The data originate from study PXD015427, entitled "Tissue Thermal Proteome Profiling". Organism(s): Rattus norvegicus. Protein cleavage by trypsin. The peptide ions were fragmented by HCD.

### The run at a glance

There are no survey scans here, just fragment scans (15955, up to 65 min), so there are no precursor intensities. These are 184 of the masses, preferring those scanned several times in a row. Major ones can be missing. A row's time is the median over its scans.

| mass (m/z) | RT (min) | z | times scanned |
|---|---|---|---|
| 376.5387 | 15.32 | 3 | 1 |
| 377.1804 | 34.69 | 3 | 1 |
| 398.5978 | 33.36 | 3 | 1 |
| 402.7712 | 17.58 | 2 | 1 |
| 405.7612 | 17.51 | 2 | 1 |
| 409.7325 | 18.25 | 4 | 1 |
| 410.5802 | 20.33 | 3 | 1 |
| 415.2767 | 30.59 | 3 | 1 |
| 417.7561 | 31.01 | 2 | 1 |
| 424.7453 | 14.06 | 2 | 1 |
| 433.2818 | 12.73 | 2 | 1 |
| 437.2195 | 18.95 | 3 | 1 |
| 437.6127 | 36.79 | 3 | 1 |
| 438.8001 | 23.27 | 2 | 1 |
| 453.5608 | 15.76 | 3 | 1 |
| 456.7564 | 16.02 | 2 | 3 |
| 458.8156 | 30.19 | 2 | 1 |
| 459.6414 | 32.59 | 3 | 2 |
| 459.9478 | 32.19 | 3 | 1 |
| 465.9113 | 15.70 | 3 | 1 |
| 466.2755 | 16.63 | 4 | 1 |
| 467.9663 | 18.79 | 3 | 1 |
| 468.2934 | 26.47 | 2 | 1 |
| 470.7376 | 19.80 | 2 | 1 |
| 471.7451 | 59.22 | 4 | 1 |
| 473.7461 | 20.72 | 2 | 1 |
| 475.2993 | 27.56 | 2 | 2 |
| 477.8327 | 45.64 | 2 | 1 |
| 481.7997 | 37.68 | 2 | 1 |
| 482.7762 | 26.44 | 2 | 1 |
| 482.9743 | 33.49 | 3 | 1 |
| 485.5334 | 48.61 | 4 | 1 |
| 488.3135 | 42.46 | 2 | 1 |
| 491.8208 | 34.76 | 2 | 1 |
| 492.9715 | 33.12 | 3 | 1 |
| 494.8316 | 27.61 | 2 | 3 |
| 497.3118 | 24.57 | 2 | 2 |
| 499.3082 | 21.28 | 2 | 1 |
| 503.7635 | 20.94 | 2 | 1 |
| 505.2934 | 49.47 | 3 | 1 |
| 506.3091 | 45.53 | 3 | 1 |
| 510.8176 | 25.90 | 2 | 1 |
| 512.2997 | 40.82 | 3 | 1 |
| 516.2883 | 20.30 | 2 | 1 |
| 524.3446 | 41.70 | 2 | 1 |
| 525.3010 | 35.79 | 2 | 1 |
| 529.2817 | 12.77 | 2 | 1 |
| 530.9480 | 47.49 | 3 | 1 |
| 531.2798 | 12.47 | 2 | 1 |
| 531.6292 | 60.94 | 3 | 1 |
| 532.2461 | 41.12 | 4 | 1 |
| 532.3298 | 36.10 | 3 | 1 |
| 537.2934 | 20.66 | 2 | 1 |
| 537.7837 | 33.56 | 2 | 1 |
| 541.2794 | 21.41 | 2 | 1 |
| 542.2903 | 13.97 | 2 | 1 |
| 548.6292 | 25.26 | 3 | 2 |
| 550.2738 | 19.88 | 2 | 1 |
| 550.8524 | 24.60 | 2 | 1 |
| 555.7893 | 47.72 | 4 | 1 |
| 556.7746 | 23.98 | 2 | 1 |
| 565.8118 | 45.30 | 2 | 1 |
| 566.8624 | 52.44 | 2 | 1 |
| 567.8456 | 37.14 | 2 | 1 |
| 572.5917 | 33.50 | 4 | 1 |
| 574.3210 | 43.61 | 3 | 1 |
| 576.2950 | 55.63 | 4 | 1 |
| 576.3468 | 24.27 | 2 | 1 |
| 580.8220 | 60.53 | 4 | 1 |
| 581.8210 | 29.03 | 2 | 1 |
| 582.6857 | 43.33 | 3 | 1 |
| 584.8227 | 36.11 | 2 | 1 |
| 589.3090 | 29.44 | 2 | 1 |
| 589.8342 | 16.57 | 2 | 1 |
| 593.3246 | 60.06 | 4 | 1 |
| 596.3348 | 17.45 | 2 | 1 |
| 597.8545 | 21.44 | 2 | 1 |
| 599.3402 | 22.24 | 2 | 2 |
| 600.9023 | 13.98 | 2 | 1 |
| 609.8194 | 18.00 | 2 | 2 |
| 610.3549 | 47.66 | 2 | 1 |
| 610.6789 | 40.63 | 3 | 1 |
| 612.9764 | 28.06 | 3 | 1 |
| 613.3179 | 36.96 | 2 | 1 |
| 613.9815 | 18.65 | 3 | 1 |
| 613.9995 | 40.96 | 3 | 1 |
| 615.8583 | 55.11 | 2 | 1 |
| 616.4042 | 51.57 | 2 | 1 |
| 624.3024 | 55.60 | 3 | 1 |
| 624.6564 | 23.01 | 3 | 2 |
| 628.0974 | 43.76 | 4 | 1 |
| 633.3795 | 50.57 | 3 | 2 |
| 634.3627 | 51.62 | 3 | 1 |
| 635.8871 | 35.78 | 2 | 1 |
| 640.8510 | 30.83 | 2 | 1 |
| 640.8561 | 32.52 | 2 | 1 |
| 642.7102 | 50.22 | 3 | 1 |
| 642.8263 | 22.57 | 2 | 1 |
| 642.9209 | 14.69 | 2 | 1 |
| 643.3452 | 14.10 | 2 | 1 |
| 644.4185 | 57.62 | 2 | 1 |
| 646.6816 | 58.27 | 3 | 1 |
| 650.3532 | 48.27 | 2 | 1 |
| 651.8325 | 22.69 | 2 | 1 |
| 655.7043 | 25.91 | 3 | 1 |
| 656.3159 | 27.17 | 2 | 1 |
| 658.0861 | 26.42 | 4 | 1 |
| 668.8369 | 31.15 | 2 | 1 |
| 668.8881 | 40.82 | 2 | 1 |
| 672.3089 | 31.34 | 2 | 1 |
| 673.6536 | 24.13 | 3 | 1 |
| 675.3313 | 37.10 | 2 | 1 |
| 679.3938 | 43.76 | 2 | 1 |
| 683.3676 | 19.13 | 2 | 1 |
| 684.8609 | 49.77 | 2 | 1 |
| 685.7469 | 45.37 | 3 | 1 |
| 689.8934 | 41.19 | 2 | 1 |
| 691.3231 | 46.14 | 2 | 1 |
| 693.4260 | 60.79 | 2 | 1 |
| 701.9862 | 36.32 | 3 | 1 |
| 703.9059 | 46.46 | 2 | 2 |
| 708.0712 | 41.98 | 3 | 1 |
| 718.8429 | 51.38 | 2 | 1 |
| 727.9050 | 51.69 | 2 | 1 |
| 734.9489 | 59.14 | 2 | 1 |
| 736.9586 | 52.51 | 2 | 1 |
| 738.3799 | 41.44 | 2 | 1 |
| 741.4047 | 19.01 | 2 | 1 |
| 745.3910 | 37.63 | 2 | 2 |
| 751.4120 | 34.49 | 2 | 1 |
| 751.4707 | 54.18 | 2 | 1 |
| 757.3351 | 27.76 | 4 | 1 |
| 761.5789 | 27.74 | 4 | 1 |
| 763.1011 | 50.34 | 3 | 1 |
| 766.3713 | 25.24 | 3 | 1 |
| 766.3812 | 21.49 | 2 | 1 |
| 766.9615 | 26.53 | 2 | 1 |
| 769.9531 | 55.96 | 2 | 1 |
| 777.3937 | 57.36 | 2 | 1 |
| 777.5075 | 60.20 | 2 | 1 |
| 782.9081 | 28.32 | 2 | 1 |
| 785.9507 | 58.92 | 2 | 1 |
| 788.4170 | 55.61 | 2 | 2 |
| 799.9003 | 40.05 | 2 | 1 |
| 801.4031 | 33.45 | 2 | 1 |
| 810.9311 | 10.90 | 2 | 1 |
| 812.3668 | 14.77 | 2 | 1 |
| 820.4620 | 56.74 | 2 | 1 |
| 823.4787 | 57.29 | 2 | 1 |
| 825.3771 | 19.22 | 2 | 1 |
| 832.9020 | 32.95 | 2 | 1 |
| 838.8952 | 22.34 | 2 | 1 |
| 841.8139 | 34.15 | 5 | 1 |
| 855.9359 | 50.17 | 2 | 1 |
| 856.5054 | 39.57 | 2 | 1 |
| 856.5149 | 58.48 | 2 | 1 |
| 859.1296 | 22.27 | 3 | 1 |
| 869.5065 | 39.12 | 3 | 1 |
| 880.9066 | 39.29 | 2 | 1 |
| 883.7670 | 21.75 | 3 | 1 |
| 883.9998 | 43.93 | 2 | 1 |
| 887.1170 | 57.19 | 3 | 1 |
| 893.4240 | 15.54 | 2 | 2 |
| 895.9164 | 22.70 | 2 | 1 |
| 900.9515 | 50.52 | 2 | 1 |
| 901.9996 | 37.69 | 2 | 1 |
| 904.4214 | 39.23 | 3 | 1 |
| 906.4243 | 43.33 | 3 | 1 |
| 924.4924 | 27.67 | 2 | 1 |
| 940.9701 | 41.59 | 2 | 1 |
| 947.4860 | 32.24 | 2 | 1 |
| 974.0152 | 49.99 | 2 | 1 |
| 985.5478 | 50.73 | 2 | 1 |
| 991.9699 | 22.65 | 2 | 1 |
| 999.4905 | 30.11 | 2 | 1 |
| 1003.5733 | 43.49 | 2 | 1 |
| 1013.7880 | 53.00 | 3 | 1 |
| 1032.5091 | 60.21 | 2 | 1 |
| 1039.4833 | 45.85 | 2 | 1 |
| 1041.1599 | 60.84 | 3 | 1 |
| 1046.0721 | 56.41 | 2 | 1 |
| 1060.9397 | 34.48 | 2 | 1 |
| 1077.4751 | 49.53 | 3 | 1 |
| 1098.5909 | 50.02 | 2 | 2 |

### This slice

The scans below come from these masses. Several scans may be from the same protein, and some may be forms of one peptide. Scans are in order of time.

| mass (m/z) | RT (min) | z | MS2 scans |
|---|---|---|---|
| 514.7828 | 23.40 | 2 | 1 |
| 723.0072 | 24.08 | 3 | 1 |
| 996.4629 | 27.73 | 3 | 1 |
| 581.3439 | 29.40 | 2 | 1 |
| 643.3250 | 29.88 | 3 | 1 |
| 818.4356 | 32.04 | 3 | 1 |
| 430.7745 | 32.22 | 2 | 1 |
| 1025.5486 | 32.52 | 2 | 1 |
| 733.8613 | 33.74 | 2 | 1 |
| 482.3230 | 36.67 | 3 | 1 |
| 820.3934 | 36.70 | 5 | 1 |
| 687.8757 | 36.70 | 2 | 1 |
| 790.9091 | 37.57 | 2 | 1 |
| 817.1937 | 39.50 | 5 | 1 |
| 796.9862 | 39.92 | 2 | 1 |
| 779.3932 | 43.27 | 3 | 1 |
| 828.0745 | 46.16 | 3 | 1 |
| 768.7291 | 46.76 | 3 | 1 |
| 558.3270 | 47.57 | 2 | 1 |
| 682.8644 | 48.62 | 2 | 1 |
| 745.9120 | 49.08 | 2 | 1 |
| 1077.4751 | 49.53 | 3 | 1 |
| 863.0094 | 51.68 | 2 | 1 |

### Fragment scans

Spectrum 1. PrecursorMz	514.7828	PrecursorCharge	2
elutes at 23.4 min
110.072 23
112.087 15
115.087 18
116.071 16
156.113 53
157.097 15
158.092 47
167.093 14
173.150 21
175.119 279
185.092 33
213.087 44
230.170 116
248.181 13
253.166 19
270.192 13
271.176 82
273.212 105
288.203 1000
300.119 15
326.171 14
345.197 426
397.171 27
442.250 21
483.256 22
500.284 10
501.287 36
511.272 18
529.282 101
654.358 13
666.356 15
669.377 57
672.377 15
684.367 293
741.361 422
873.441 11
Call: (tmt)-DPSPDIR (confidence 99%)
Explained peaks: 112.087 imm. R-NH3 | 157.097 internal-PS-CO | 158.092 y1-NH3 | 175.119 y1 | 185.092 internal-PS | 213.087 internal-PD | 230.170 whole tag | 270.192 y2-H2O | 271.176 y2-NH3 | 288.203 y2 | 300.119 internal-SPD | 326.171 internal-PDI | 345.197 b1 | 397.171 internal-PSPD | 442.250 b2 | 483.256 y4-NH3 | 500.284 y4 | 501.287 a3 | 511.272 b3-H2O | 529.282 b3 | 666.356 y6-H2O | 684.367 y6 | 741.361 b5

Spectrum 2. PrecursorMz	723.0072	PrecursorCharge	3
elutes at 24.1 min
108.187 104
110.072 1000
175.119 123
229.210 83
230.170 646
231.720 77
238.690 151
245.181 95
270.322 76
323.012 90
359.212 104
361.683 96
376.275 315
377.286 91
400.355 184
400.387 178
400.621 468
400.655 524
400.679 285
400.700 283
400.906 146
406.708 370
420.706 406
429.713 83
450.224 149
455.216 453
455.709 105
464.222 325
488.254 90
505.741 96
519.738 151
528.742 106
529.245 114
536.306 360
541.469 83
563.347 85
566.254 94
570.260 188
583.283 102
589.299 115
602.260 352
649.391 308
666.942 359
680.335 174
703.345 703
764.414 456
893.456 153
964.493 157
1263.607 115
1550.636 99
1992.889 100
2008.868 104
Call: (tmt)-EETNHSEM(ox)AEDLC(cam)K(tmt) (confidence 99%)
Explained peaks: 110.072 imm. H | 230.170 whole tag | 359.212 b1 | 376.275 y1 | 420.706 b5 2+ | 455.216 b6-H2O 2+ | 455.709 b6-NH3 2+ | 464.222 b6 2+ | 488.254 b2 | 519.738 b7-H2O 2+ | 528.742 b7 2+ | 529.245 b7 2+ isotope | 536.306 y2 | 589.299 b3 | 602.260 b8 2+ | 649.391 y3 | 703.345 b4 | 764.414 y4 | 893.456 y5 | 964.493 y6 | 1263.607 y9-CH4SO

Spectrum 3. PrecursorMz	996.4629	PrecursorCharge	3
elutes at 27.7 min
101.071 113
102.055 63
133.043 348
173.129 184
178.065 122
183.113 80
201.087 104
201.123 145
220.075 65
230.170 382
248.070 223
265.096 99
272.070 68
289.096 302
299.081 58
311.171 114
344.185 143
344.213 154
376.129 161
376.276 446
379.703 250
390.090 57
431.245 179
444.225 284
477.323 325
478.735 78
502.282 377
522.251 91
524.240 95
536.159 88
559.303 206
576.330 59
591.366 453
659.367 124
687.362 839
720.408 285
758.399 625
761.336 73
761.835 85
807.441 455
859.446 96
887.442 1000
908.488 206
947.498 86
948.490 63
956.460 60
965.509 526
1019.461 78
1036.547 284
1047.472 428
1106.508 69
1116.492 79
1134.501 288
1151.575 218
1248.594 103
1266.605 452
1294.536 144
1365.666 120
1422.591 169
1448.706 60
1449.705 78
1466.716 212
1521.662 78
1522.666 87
Call: (tmt)-NSAGQAEC(cam)SC(cam)QVTVDDAGTSENTK(tmt) (confidence 99%)
Explained peaks: 101.071 imm. Q | 102.055 imm. E | 133.043 imm. C(cam) | 173.129 internal-VT-CO | 183.113 internal-VT-H2O | 201.087 internal-AE | 201.123 internal-VT | 220.075 internal-C(cam)S-CO | 230.170 whole tag | 248.070 internal-C(cam)S | 289.096 internal-C(cam)Q | 344.213 b1 | 376.129 internal-SC(cam)Q | 376.276 y1 | 431.245 b2 | 477.323 y2 | 502.282 b3 | 536.159 internal-C(cam)SC(cam)Q | 559.303 b4 | 591.366 y3 | 659.367 a5 | 687.362 b5 | 720.408 y4 | 758.399 b6 | 807.441 y5 | 859.446 a7 | 887.442 b7 | 908.488 y6 | 947.498 y7-H2O | 948.490 y7-NH3 | 965.509 y7 | 1036.547 y8 | 1047.472 b8 | 1106.508 a9 | 1116.492 b9-H2O | 1134.501 b9 | 1151.575 y9 | 1248.594 y10-H2O | 1266.605 y10 | 1294.536 b10 | 1365.666 y11 | 1422.591 b11 | 1448.706 y12-H2O | 1449.705 y12-H2O isotope | 1466.716 y12 | 1521.662 b12 | 1522.666 b12 isotope

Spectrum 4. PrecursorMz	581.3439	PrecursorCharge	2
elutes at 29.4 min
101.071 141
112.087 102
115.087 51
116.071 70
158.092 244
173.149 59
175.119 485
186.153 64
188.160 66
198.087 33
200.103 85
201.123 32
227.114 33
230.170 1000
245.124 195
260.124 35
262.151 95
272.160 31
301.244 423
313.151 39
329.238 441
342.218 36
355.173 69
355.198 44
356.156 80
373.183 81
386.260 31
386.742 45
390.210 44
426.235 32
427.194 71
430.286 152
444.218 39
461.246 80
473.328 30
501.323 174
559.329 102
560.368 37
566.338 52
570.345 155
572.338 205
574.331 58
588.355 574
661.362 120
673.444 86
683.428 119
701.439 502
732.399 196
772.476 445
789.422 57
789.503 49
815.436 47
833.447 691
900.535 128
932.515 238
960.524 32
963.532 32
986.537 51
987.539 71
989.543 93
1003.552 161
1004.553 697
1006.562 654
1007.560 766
Call: (tmt)-VTASLAQSR (confidence 99%)
Explained peaks: 101.071 imm. Q | 112.087 imm. R-NH3 | 158.092 y1-NH3 | 175.119 y1 | 200.103 internal-AQ | 201.123 internal-SL | 230.170 whole tag | 245.124 y2-NH3 | 260.124 internal-TAS | 262.151 y2 | 272.160 internal-ASL | 301.244 a1 | 329.238 b1 | 373.183 y3-NH3 | 390.210 y3 | 430.286 b2 | 444.218 y4-NH3 | 461.246 y4 | 473.328 a3 | 501.323 b3 | 570.345 b4-H2O | 572.338 precursor-H2O 2+ | 574.331 y5 | 588.355 b4 | 661.362 y6 | 673.444 a5 | 683.428 b5-H2O | 701.439 b5 | 732.399 y7 | 772.476 b6 | 815.436 y8-H2O | 833.447 y8 | 900.535 b7

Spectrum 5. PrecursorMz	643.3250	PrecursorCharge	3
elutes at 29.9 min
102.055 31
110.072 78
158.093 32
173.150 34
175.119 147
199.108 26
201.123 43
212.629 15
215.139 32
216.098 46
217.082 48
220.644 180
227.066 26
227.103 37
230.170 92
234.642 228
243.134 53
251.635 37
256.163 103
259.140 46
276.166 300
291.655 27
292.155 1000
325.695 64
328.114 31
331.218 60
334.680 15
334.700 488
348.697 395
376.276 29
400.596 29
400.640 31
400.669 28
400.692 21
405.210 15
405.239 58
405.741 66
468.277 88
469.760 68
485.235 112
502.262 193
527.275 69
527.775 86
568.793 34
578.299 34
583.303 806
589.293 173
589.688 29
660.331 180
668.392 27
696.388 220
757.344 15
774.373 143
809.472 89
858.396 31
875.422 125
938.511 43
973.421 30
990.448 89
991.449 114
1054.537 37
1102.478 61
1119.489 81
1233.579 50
Call: (tmt)-THDILEDTNASPETR (confidence 99%)
Explained peaks: 102.055 imm. E | 110.072 imm. H | 158.093 y1-NH3 | 175.119 y1 | 199.108 internal-PE-CO | 215.139 internal-LE-CO | 216.098 internal-TN | 217.082 internal-DT | 227.103 internal-PE | 230.170 whole tag | 234.642 b2 2+ | 243.134 internal-LE | 251.635 y4 2+ | 259.140 y2-NH3 | 276.166 y2 | 292.155 b3 2+ | 331.218 b1 | 348.697 b4 2+ | 405.210 y3 | 405.239 b5 2+ | 468.277 b2 | 469.760 b6 2+ | 485.235 y4-NH3 | 502.262 y4 | 527.275 b7 2+ | 527.775 b7 2+ isotope | 568.793 b8-H2O 2+ | 583.303 b3 | 589.293 y5 | 660.331 y6 | 668.392 a4 | 696.388 b4 | 757.344 y7-NH3 | 774.373 y7 | 809.472 b5 | 858.396 y8-NH3 | 875.422 y8 | 938.511 b6 | 973.421 y9-NH3 | 990.448 y9 | 1119.489 y10

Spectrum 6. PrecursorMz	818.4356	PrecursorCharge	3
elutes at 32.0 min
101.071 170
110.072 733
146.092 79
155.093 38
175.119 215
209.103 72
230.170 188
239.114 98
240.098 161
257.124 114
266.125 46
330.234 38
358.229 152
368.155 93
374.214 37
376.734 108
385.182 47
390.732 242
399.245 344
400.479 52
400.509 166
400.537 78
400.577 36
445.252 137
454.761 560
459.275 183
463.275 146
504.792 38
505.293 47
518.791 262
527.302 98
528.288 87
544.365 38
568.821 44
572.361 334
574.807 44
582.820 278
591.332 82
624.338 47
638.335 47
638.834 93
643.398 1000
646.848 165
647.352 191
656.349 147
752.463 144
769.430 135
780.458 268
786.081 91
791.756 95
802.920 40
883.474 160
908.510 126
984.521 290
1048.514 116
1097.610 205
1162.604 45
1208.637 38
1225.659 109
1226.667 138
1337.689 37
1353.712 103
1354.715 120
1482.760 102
Call: (tmt)-QTIAHQQQQLTNLQM(ox)AAQR (confidence 99%)
Explained peaks: 101.071 imm. Q | 110.072 imm. H | 175.119 y1 | 209.103 internal-AH | 230.170 whole tag | 257.124 internal-QQ | 266.125 internal-HQ | 330.234 a1 | 358.229 b1 | 374.214 y3 | 385.182 internal-QQQ | 390.732 b5 2+ | 445.252 y4 | 454.761 b6 2+ | 459.275 b2 | 518.791 b7 2+ | 528.288 y5-CH4SO | 544.365 a3 | 572.361 b3 | 582.820 b8 2+ | 638.335 b9-NH3 2+ | 643.398 b4 | 646.848 b9 2+ | 647.352 b9 2+ isotope | 656.349 y6-CH4SO | 752.463 a5 | 769.430 y7-CH4SO | 780.458 b5 | 883.474 y8-CH4SO | 908.510 b6 | 984.521 y9-CH4SO | 1048.514 y9 | 1097.610 y10-CH4SO | 1225.659 y11-CH4SO | 1226.667 y11-CH4SO isotope

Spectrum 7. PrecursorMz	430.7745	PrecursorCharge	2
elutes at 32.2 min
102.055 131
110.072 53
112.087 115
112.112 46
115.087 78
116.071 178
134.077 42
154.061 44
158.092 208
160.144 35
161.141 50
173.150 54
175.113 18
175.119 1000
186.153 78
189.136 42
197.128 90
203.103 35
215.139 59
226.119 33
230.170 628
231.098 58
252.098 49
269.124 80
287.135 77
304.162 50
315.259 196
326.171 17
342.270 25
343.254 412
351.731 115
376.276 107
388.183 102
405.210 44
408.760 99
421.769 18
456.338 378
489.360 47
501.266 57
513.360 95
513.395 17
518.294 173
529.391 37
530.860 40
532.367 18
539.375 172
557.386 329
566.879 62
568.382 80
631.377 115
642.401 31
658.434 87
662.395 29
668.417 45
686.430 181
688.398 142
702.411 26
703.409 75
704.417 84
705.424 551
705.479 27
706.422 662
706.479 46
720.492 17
Call: none found

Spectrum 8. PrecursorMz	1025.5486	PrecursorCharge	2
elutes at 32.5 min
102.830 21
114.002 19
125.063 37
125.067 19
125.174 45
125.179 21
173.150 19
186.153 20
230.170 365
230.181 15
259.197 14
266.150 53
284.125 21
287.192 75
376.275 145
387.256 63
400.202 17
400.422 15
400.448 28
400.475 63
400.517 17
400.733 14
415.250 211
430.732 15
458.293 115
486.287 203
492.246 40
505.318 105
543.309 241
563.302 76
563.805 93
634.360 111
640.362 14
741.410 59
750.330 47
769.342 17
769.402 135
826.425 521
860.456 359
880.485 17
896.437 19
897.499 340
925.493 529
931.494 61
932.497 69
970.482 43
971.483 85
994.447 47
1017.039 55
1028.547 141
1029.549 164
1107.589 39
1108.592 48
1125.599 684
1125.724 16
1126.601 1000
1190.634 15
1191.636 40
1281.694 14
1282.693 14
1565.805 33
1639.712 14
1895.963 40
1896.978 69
Call: (tmt)-GQAGPEGVPPAPEEEK(tmt) (confidence 99%)
Explained peaks: 230.170 whole tag | 259.197 a1 | 266.150 internal-PPA | 284.125 internal-GPE | 287.192 b1 | 376.275 y1 | 387.256 a2 | 415.250 b2 | 458.293 a3 | 486.287 b3 | 492.246 internal-PPAPE | 505.318 y2 | 543.309 b4 | 563.302 y8 2+ | 563.805 y8 2+ isotope | 634.360 y3 | 640.362 b5 | 741.410 a6 | 769.402 b6 | 826.425 b7 | 860.456 y5 | 897.499 a8 | 925.493 b8 | 931.494 y6 | 932.497 y6 isotope | 1017.039 precursor-NH3 2+ | 1028.547 y7 | 1029.549 y7 isotope | 1107.589 y8-H2O | 1108.592 y8-H2O isotope | 1125.599 y8 | 1190.634 b11 | 1281.694 y10 | 1282.693 y10 isotope

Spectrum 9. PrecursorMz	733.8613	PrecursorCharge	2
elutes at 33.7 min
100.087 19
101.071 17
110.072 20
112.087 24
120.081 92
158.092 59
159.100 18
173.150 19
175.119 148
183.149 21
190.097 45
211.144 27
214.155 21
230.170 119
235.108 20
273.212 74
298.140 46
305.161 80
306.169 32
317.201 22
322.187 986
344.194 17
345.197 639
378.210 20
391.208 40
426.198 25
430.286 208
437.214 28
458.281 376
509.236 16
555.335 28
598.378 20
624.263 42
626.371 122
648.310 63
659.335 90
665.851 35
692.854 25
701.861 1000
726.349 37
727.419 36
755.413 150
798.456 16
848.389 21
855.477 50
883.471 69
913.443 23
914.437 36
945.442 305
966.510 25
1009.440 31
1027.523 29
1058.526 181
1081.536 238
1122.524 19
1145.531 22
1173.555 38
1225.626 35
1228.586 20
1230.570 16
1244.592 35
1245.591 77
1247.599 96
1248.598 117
Call: (tmt)-DIPAEQM(ox)DFR (confidence 99%)
Explained peaks: 101.071 imm. Q | 112.087 imm. R-NH3 | 120.081 imm. F | 158.092 y1-NH3 | 175.119 y1 | 183.149 internal-IP-CO | 211.144 internal-IP | 230.170 whole tag | 298.140 internal-PAE | 305.161 y2-NH3 | 317.201 a1 | 322.187 y2 | 345.197 b1 | 426.198 internal-PAEQ | 430.286 a2 | 437.214 y3 | 458.281 b2 | 555.335 b3 | 598.378 a4 | 626.371 b4 | 648.310 y5-CH4SO | 701.861 precursor-CH4SO 2+ | 727.419 a5 | 755.413 b5 | 848.389 y7-CH4SO | 855.477 a6 | 883.471 b6 | 945.442 y8-CH4SO | 966.510 b7-CH4SO | 1009.440 y8 | 1058.526 y9-CH4SO | 1081.536 b8-CH4SO | 1122.524 y9 | 1145.531 b8

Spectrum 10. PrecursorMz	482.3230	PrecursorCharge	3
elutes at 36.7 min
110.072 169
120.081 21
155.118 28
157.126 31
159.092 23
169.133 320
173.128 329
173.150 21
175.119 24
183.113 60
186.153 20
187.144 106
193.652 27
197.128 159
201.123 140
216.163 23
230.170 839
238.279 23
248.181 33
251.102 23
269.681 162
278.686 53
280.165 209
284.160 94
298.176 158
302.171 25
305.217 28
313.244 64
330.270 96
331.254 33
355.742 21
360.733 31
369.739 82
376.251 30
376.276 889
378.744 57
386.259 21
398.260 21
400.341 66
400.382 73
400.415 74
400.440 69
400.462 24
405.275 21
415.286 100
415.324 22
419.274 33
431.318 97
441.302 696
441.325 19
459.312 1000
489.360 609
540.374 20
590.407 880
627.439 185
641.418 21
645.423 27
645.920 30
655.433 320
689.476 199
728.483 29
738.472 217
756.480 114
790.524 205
Call: K(tmt)TPVTVTLK(tmt) (confidence 90%)
Explained peaks: 169.133 internal-PV-CO | 173.128 internal-VT-CO | 183.113 internal-VT-H2O | 197.128 internal-PV | 201.123 internal-VT | 230.170 whole tag | 269.681 b3-H2O 2+ | 278.686 b3 2+ | 280.165 internal-TPV-H2O | 284.160 internal-TVT-H2O | 298.176 internal-TPV | 302.171 internal-TVT | 330.270 a1 | 369.739 b5-H2O 2+ | 376.276 y1 | 378.744 b5 2+ | 419.274 b6-H2O 2+ | 431.318 a2 | 441.302 b2-H2O | 459.312 b2 | 489.360 y2 | 590.407 y3 | 627.439 a4 | 655.433 b4 | 689.476 y4 | 728.483 a5 | 738.472 b5-H2O | 756.480 b5 | 790.524 y5

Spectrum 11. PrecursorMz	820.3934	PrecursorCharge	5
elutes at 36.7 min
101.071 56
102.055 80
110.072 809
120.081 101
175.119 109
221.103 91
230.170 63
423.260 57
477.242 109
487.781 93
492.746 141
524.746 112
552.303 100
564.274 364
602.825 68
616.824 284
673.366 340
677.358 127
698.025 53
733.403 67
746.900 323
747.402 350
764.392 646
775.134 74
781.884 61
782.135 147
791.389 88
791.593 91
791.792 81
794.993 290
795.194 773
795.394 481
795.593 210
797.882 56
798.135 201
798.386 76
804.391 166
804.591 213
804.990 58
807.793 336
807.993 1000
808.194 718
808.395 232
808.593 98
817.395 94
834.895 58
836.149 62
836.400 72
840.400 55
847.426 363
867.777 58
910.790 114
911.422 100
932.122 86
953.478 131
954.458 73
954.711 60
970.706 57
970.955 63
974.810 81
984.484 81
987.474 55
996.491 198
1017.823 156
Call: (tmt)-EK(tmt)EEEELFPESERPEM(ox)LSEQEHM(ox)SISGSSAR (confidence 90%)
Explained peaks: 101.071 imm. Q | 102.055 imm. E | 110.072 imm. H | 120.081 imm. F | 175.119 y1 | 230.170 whole tag | 423.260 b3 2+ | 477.242 y5 | 487.781 b4 2+ | 492.746 y10-CH4SO 2+ | 524.746 y10 2+ | 552.303 b5 2+ | 564.274 y6 | 616.824 b6 2+ | 673.366 b7 2+ | 677.358 y7 | 746.900 b8 2+ | 747.402 b8 2+ isotope | 764.392 y8 | 847.426 y9-CH4SO | 911.422 y9 | 984.484 y10-CH4SO

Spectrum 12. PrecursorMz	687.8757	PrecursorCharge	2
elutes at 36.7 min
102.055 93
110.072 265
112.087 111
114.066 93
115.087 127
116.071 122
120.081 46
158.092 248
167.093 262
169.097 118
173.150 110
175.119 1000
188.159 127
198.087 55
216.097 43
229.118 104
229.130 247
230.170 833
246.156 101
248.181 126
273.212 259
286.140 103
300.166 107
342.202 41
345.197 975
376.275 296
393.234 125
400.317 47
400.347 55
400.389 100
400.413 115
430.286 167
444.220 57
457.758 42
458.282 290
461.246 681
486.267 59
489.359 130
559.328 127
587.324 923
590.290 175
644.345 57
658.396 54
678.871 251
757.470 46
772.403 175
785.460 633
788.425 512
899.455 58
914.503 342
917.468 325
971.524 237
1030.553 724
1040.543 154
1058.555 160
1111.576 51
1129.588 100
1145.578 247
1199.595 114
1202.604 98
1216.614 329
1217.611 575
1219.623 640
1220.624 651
Call: (tmt)-DLEVVEGSAAR (confidence 99%)
Explained peaks: 102.055 imm. E | 112.087 imm. R-NH3 | 158.092 y1-NH3 | 175.119 y1 | 198.087 internal-GSA-H2O | 216.097 internal-GSA | 229.118 internal-EV | 229.130 y2-NH3 | 230.170 whole tag | 246.156 y2 | 286.140 internal-VEG | 300.166 y3-NH3 | 342.202 internal-LEV | 345.197 b1 | 430.286 a2 | 444.220 y5-NH3 | 458.282 b2 | 461.246 y5 | 559.328 a3 | 587.324 b3 | 590.290 y6 | 678.871 precursor-H2O 2+ | 757.470 a5 | 785.460 b5 | 788.425 y8 | 899.455 y9-H2O | 914.503 b6 | 917.468 y9 | 971.524 b7 | 1030.553 y10 | 1040.543 b8-H2O | 1058.555 b8 | 1111.576 b9-H2O | 1129.588 b9

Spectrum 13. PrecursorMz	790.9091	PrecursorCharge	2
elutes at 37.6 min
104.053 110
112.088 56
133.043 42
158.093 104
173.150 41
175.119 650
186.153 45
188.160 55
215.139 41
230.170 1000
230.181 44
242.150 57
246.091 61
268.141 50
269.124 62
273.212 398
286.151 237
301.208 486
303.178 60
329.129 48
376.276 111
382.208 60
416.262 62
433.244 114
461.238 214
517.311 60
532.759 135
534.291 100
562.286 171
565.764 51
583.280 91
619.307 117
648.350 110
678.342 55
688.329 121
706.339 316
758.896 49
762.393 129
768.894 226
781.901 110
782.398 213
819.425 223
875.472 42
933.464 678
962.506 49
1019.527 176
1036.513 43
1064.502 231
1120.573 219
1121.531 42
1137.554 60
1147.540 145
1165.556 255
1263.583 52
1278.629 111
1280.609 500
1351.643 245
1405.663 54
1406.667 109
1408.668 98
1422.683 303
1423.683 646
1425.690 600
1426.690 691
Call: (tmt)-AC(cam)TGSLNMTLQR (confidence 99%)
Explained peaks: 104.053 imm. M | 112.088 imm. R-NH3 | 133.043 imm. C(cam) | 158.093 y1-NH3 | 175.119 y1 | 215.139 internal-TL | 230.170 whole tag | 242.150 internal-LQ | 246.091 internal-NM | 273.212 a1 | 286.151 y2-NH3 | 301.208 b1 | 303.178 y2 | 416.262 y3 | 433.244 a2 | 461.238 b2 | 517.311 y4 | 534.291 a3 | 562.286 b3 | 619.307 b4 | 648.350 y5 | 678.342 a5 | 688.329 b5-H2O | 706.339 b5 | 762.393 y6 | 781.901 precursor-H2O 2+ | 782.398 precursor-NH3 2+ | 819.425 b6 | 875.472 y7 | 933.464 b7 | 962.506 y8 | 1019.527 y9 | 1036.513 a8 | 1064.502 b8 | 1120.573 y10 | 1137.554 a9 | 1147.540 b9-H2O | 1165.556 b9 | 1263.583 y11-NH3 | 1278.629 b10 | 1280.609 y11

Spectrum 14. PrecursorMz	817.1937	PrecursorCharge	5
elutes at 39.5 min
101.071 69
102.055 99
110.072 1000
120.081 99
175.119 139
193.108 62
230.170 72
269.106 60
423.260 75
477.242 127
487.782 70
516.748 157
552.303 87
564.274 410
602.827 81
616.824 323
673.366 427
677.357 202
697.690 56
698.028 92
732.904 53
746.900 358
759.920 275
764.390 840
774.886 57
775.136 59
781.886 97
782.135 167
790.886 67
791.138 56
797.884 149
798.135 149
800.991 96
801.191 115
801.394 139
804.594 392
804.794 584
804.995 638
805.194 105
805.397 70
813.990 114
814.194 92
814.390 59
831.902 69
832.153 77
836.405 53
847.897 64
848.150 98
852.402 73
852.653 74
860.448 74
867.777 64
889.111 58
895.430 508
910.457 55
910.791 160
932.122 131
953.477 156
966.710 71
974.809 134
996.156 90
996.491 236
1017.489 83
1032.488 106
Against scan 11, the neutral mass is about 16.00 Da lighter. The peaks in common include scan 11's b6 2+, b7 2+, b8 2+, y1, y5, y6, y7 and y8. Moved by the same mass, divided by the ion's charge: scan 11's y9 to 895.430, y10 2+ to 516.748.
Call: (tmt)-EK(tmt)EEEELFPESERPEM(ox)LSEQEHMSISGSSAR (confidence 90%)
Explained peaks: 101.071 imm. Q | 102.055 imm. E | 110.072 imm. H | 120.081 imm. F | 175.119 y1 | 230.170 whole tag | 269.106 internal-HM | 423.260 b3 2+ | 477.242 y5 | 487.782 b4 2+ | 516.748 y10 2+ | 552.303 b5 2+ | 564.274 y6 | 616.824 b6 2+ | 673.366 b7 2+ | 677.357 y7 | 697.690 b13 3+ | 698.028 b13 3+ isotope | 746.900 b8 2+ | 764.390 y8 | 895.430 y9 | 1017.489 b21 3+ | 1032.488 y10

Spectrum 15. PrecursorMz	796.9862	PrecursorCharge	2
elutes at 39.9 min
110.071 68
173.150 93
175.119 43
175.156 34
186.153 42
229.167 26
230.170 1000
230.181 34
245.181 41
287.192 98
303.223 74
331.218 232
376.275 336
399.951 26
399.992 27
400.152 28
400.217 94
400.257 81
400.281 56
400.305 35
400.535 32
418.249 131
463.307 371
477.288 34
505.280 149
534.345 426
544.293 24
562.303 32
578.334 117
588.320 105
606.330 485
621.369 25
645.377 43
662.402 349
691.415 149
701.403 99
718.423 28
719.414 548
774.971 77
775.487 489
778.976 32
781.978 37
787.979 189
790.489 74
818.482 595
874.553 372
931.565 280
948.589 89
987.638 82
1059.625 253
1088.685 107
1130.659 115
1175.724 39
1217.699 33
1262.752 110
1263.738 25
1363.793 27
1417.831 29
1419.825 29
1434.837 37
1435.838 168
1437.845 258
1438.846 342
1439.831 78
Call: (tmt)-TSSTIVLQASK(tmt) (confidence 99%)
Explained peaks: 230.170 whole tag | 303.223 a1 | 331.218 b1 | 376.275 y1 | 400.217 internal-LQAS | 418.249 b2 | 463.307 y2 | 477.288 a3 | 505.280 b3 | 534.345 y3 | 578.334 a4 | 588.320 b4-H2O | 606.330 b4 | 645.377 y4-NH3 | 662.402 y4 | 691.415 a5 | 701.403 b5-H2O | 719.414 b5 | 775.487 y5 | 787.979 precursor-H2O 2+ | 790.489 a6 | 818.482 b6 | 874.553 y6 | 931.565 b7 | 987.638 y7 | 1059.625 b8 | 1088.685 y8 | 1130.659 b9 | 1175.724 y9 | 1217.699 b10 | 1262.752 y10

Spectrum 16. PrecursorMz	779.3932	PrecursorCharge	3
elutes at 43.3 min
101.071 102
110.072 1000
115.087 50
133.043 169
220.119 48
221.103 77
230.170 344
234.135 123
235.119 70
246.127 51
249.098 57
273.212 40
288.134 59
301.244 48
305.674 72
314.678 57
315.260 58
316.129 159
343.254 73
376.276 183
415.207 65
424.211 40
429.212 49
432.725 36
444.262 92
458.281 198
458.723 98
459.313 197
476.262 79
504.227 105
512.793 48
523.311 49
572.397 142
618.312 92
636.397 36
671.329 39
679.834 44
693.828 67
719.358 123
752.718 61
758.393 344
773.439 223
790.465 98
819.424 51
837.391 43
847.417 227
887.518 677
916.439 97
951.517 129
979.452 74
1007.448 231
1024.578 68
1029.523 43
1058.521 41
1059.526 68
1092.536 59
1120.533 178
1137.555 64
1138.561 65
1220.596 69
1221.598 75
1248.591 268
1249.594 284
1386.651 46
Call: (tmt)-LDC(cam)TQC(cam)LQHPW(diox)LM(ox)K(tmt) (confidence 85%) / another sequence or form (confidence 15%)
Explained peaks: 101.071 imm. Q | 110.072 imm. H | 133.043 imm. C(cam) | 230.170 whole tag | 315.260 a1 | 343.254 b1 | 376.276 y1 | 429.212 internal-PW(diox)L | 444.262 y5-CH4SO 2+ | 458.281 b2 | 459.313 y2-CH4SO | 476.262 y5 2+ | 523.311 y2 | 572.397 y3-CH4SO | 618.312 b3 | 636.397 y3 | 719.358 b4 | 790.465 y4-CH4SO | 819.424 a5 | 847.417 b5 | 887.518 y5-CH4SO | 951.517 y5 | 979.452 a6 | 1007.448 b6 | 1024.578 y6-CH4SO | 1092.536 a7 | 1120.533 b7 | 1220.596 a8 | 1221.598 a8 isotope | 1248.591 b8 | 1249.594 b8 isotope

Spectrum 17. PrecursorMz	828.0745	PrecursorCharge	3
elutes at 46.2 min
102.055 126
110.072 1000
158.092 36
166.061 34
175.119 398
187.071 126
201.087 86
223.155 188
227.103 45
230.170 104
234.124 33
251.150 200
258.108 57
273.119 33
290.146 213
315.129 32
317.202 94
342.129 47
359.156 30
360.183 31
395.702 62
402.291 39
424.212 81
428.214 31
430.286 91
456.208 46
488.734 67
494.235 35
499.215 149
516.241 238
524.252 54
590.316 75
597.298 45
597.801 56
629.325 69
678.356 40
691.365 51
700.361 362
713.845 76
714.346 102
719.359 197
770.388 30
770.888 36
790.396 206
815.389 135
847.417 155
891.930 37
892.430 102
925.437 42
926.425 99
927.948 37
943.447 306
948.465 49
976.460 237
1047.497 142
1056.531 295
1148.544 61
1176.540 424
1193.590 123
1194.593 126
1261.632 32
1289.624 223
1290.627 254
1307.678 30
Call: (tmt)-SIC(cam)EAGEAELHIQDALPEDR (confidence 99%)
Explained peaks: 102.055 imm. E | 110.072 imm. H | 158.092 y1-NH3 | 175.119 y1 | 187.071 internal-GE | 201.087 internal-EA | 223.155 internal-LH-CO | 227.103 internal-PE | 230.170 whole tag | 251.150 internal-LH | 258.108 internal-EAG | 273.119 y2-NH3 | 290.146 y2 | 315.129 internal-QDA | 317.202 b1 | 342.129 internal-PED | 402.291 a2 | 428.214 internal-IQDA | 430.286 b2 | 494.235 internal-HIQD | 499.215 y4-NH3 | 516.241 y4 | 590.316 b3 | 597.298 y10 2+ | 597.801 y10 2+ isotope | 629.325 y5 | 691.365 a4 | 700.361 y6 | 713.845 b11 2+ | 714.346 b11 2+ isotope | 719.359 b4 | 770.388 b12 2+ | 770.888 b12 2+ isotope | 790.396 b5 | 815.389 y7 | 847.417 b6 | 891.930 b14 2+ | 925.437 y8-H2O | 926.425 y8-NH3 | 943.447 y8 | 948.465 a7 | 976.460 b7 | 1047.497 b8 | 1056.531 y9 | 1148.544 a9 | 1176.540 b9 | 1193.590 y10 | 1194.593 y10 isotope | 1261.632 a10 | 1289.624 b10 | 1290.627 b10 isotope

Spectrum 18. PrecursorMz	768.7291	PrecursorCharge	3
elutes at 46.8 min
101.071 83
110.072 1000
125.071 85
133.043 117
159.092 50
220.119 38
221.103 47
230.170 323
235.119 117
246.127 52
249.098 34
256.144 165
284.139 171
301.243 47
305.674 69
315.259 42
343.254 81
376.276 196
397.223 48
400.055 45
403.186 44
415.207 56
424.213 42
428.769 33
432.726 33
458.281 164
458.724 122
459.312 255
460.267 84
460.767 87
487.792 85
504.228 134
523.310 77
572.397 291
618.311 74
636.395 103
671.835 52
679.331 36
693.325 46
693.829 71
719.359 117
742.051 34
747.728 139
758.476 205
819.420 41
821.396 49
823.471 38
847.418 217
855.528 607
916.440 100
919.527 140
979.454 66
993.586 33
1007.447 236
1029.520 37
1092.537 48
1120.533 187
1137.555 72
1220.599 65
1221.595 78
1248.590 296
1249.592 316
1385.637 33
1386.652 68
Relative to scan 16, the neutral mass is about 31.99 Da lighter. The peaks in common include that scan's b4, b5, b6, b7, b8, y1, y2 and y3. Shifted by that mass, divided by the ion's charge: scan 16's y5 to 919.527, y5 2+ to 460.267.
Call: (tmt)-LDC(cam)TQC(cam)LQHPWLM(ox)K(tmt) (confidence 99%)
Explained peaks: 101.071 imm. Q | 110.072 imm. H | 133.043 imm. C(cam) | 159.092 imm. W | 230.170 whole tag | 315.259 a1 | 343.254 b1 | 376.276 y1 | 397.223 internal-PWL | 458.281 b2 | 459.312 y2-CH4SO | 460.267 y5 2+ | 460.767 y5 2+ isotope | 523.310 y2 | 572.397 y3-CH4SO | 618.311 b3 | 636.395 y3 | 693.325 b9 2+ | 693.829 b9 2+ isotope | 719.359 b4 | 758.476 y4-CH4SO | 819.420 a5 | 847.418 b5 | 855.528 y5-CH4SO | 919.527 y5 | 979.454 a6 | 1007.447 b6 | 1092.537 a7 | 1120.533 b7 | 1220.599 a8 | 1221.595 a8 isotope | 1248.590 b8 | 1249.592 b8 isotope | 1385.637 b9

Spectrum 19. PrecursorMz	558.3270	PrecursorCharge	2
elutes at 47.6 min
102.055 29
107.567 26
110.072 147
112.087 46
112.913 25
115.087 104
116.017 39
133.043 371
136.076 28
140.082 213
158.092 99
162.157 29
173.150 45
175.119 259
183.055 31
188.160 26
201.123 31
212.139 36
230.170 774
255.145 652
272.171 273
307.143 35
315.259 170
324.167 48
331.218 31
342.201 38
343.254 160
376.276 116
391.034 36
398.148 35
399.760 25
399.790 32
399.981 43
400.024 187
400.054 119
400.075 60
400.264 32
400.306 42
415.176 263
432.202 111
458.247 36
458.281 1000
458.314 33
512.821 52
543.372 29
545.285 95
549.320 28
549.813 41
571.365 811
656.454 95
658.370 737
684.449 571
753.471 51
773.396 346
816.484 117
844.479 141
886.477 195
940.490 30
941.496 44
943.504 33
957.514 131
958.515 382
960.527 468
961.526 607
Call: (tmt)-LDIIC(cam)PR (confidence 50%) / (tmt)-LDLLC(cam)PR (confidence 50%)
Explained peaks (first sequence): 112.087 imm. R-NH3 | 133.043 imm. C(cam) | 158.092 y1-NH3 | 175.119 y1 | 230.170 whole tag | 255.145 y2-NH3 | 272.171 y2 | 315.259 a1 | 342.201 internal-DII | 343.254 b1 | 415.176 y3-NH3 | 432.202 y3 | 458.281 b2 | 543.372 a3 | 545.285 y4 | 549.320 precursor-H2O 2+ | 549.813 precursor-NH3 2+ | 571.365 b3 | 656.454 a4 | 658.370 y5 | 684.449 b4 | 773.396 y6 | 816.484 a5 | 844.479 b5

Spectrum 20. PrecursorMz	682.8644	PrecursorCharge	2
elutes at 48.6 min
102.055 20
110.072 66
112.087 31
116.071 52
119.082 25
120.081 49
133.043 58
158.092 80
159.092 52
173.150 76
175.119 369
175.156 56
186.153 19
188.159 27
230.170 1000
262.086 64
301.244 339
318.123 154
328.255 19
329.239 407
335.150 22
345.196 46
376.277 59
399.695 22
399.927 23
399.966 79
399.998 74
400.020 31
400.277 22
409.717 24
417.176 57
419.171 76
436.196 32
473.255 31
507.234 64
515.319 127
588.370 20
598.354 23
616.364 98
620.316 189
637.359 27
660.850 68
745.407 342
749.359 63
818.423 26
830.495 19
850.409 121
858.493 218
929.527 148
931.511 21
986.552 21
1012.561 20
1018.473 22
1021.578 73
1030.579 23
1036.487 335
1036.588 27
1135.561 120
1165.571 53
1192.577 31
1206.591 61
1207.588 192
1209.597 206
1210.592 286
Call: (tmt)-VWTELATC(cam)R (confidence 99%)
Explained peaks: 102.055 imm. E | 112.087 imm. R-NH3 | 133.043 imm. C(cam) | 158.092 y1-NH3 | 159.092 imm. W | 175.119 y1 | 230.170 whole tag | 262.086 internal-TC(cam) | 301.244 a1 | 318.123 y2-NH3 | 329.239 b1 | 335.150 y2 | 417.176 internal-WTE | 419.171 y3-NH3 | 436.196 y3 | 507.234 y4 | 515.319 b2 | 588.370 a3 | 598.354 b3-H2O | 616.364 b3 | 620.316 y5 | 745.407 b4 | 749.359 y6 | 830.495 a5 | 850.409 y7 | 858.493 b5 | 929.527 b6 | 1012.561 b7-H2O | 1018.473 y8-H2O | 1030.579 b7 | 1036.487 y8

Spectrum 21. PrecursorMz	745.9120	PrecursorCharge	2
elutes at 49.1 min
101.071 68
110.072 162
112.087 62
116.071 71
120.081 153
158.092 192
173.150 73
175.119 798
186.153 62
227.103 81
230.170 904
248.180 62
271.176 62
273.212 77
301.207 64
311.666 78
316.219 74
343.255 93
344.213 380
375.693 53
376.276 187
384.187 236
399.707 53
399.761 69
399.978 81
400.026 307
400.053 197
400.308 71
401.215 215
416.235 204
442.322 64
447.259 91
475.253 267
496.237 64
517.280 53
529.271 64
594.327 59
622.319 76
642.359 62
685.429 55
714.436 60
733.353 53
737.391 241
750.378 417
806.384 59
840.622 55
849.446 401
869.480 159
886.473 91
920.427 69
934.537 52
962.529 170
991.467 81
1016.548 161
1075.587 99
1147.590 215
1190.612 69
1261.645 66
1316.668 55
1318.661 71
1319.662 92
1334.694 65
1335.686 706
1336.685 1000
Call: (tmt)-ADTAW(diox)NAVLLR (confidence 90%)
Explained peaks: 112.087 imm. R-NH3 | 158.092 y1-NH3 | 175.119 y1 | 230.170 whole tag | 271.176 y2-NH3 | 273.212 a1 | 301.207 b1 | 416.235 b2 | 517.280 b3 | 685.429 y6 | 737.391 precursor-NH3 2+ | 806.384 b5 | 886.473 y7-NH3 | 920.427 b6 | 991.467 b7 | 1075.587 y9 | 1190.612 y10

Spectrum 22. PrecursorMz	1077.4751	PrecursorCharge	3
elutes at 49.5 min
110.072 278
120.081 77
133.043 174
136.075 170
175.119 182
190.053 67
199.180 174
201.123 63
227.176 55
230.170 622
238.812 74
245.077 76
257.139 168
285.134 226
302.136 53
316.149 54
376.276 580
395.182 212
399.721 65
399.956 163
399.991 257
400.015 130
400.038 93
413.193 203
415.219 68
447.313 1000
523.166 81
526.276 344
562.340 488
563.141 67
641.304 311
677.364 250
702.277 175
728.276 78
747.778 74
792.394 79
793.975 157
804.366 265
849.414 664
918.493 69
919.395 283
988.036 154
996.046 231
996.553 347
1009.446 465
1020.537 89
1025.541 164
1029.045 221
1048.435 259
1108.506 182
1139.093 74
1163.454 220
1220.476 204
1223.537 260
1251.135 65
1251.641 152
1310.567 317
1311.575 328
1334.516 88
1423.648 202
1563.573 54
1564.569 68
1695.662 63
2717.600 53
Call: HFQIDYDEDGNC(cam)SLIISDVC(cam)GDDDAK(tmt) (confidence 99%)
Explained peaks: 110.072 imm. H | 120.081 imm. F | 133.043 imm. C(cam) | 136.075 imm. Y | 199.180 internal-LI-CO | 201.123 internal-SL | 227.176 internal-LI | 230.170 whole tag | 245.077 internal-DE | 257.139 a2 | 285.134 b2 | 302.136 internal-SDV | 316.149 internal-ISD | 376.276 y1 | 395.182 b3-H2O | 413.193 b3 | 415.219 internal-ISDV | 447.313 y2 | 523.166 internal-DYDE | 526.276 b4 | 562.340 y3 | 641.304 b5 | 677.364 y4 | 747.778 b12 2+ | 792.394 y5 | 804.366 b6 | 849.414 y6 | 919.395 b7 | 1009.446 y7 | 1048.435 b8 | 1108.506 y8 | 1163.454 b9 | 1220.476 b10 | 1223.537 y9 | 1310.567 y10 | 1311.575 y10 isotope | 1334.516 b11 | 1423.648 y11 | 1563.573 b13-H2O | 1564.569 b13-NH3

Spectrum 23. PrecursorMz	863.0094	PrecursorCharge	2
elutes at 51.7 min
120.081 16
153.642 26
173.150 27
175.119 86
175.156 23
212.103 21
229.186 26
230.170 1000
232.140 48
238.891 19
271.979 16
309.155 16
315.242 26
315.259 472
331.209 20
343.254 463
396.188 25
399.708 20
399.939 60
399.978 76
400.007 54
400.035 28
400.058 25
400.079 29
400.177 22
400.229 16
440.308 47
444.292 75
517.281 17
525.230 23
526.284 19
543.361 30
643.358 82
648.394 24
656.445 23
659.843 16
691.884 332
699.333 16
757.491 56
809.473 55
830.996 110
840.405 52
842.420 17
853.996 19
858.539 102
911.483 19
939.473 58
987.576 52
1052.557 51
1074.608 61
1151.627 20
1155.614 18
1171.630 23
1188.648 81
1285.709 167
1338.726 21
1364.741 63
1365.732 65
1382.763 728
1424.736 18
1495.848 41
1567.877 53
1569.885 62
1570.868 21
Call: (tmt)-IPPNSETTLVLVGR (confidence 99%)
Explained peaks: 175.119 y1 | 212.103 internal-PN | 230.170 whole tag | 232.140 y2 | 309.155 internal-PPN | 315.259 a1 | 331.209 y3 | 343.254 b1 | 396.188 internal-PPNS | 440.308 b2 | 444.292 y4 | 525.230 internal-PPNSE | 543.361 y5 | 643.358 y12 2+ | 656.445 y6 | 691.884 y13 2+ | 757.491 y7 | 853.996 precursor-H2O 2+ | 858.539 y8 | 987.576 y9 | 1074.608 y10 | 1171.630 y11-NH3 | 1188.648 y11 | 1285.709 y12 | 1364.741 y13-H2O | 1365.732 y13-NH3 | 1382.763 y13

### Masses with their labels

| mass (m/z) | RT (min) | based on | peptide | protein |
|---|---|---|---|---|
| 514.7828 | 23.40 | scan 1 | (tmt)-DPSPDIR | Mylk |
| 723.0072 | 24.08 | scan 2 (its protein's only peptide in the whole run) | (tmt)-EETNHSEM(ox)AEDLC(cam)K(tmt) | Ikzf1 (rests on one peptide) |
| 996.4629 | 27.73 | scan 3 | (tmt)-NSAGQAEC(cam)SC(cam)QVTVDDAGTSENTK(tmt) | Mylk |
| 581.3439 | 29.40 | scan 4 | (tmt)-VTASLAQSR | Slc4a1 |
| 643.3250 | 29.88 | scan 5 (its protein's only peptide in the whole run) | (tmt)-THDILEDTNASPETR | Ncoa3 (rests on one peptide) |
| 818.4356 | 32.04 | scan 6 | (tmt)-QTIAHQQQQLTNLQM(ox)AAQR | a variant or close relative of Puf60 |
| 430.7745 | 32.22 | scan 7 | not assigned | - |
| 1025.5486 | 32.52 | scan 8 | (tmt)-GQAGPEGVPPAPEEEK(tmt) | Hyou1 |
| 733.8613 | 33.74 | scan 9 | (tmt)-DIPAEQM(ox)DFR | Mylk |
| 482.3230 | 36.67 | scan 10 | K(tmt)TPVTVTLK(tmt) | Hyou1 |
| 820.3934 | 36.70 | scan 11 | (tmt)-EK(tmt)EEEELFPESERPEM(ox)LSEQEHM(ox)SISGSSAR | Puf60 |
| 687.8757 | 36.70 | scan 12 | (tmt)-DLEVVEGSAAR | Mylk |
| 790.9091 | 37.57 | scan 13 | (tmt)-AC(cam)TGSLNMTLQR | Pdlim5 |
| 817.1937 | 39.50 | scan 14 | (tmt)-EK(tmt)EEEELFPESERPEM(ox)LSEQEHMSISGSSAR | Puf60 |
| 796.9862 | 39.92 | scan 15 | (tmt)-TSSTIVLQASK(tmt) | Mylk |
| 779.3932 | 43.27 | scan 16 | (tmt)-LDC(cam)TQC(cam)LQHPW(diox)LM(ox)K(tmt) | Mylk |
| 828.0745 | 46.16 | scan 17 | (tmt)-SIC(cam)EAGEAELHIQDALPEDR | Mylk |
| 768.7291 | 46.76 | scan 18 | (tmt)-LDC(cam)TQC(cam)LQHPWLM(ox)K(tmt) | Mylk |
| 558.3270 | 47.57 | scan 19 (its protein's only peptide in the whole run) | (tmt)-LDIIC(cam)PR (I or L uncertain) | Efnb1 (rests on one peptide) |
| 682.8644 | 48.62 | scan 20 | (tmt)-VWTELATC(cam)R | Mylk |
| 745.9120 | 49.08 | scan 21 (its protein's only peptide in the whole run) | (tmt)-ADTAW(diox)NAVLLR | Gale (rests on one peptide) |
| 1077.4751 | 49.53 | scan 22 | HFQIDYDEDGNC(cam)SLIISDVC(cam)GDDDAK(tmt) | Mylk |
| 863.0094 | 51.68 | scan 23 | (tmt)-IPPNSETTLVLVGR | Slc4a1 |

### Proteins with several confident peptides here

- Scans 1, 3, 9, 12, 15, 16, 17, 18, 20 and 22: 9 peptides of Myosin light chain kinase, smooth muscle (Mylk, D3ZFU9). These scans cover residues 269-275, 339-349, 555-574, 913-922, 1217-1240, 1420-1428, 1751-1764, 1860-1870 and 1897-1922 of its 1961 residues.
- Scans 4 and 23: 2 peptides of Band 3 anion transport protein (Slc4a1, P23562). These scans cover residues 233-246 and 309-317 of its 927 residues.
- Scans 6, 11 and 14: 2 peptides of Poly(U)-binding-splicing factor PUF60 (Puf60, Q9WV25) or of its close relatives.
- Scans 8 and 10: 2 peptides of Hypoxia up-regulated protein 1 (Hyou1, Q63617). These scans cover residues 67-75 and 670-685 of its 999 residues.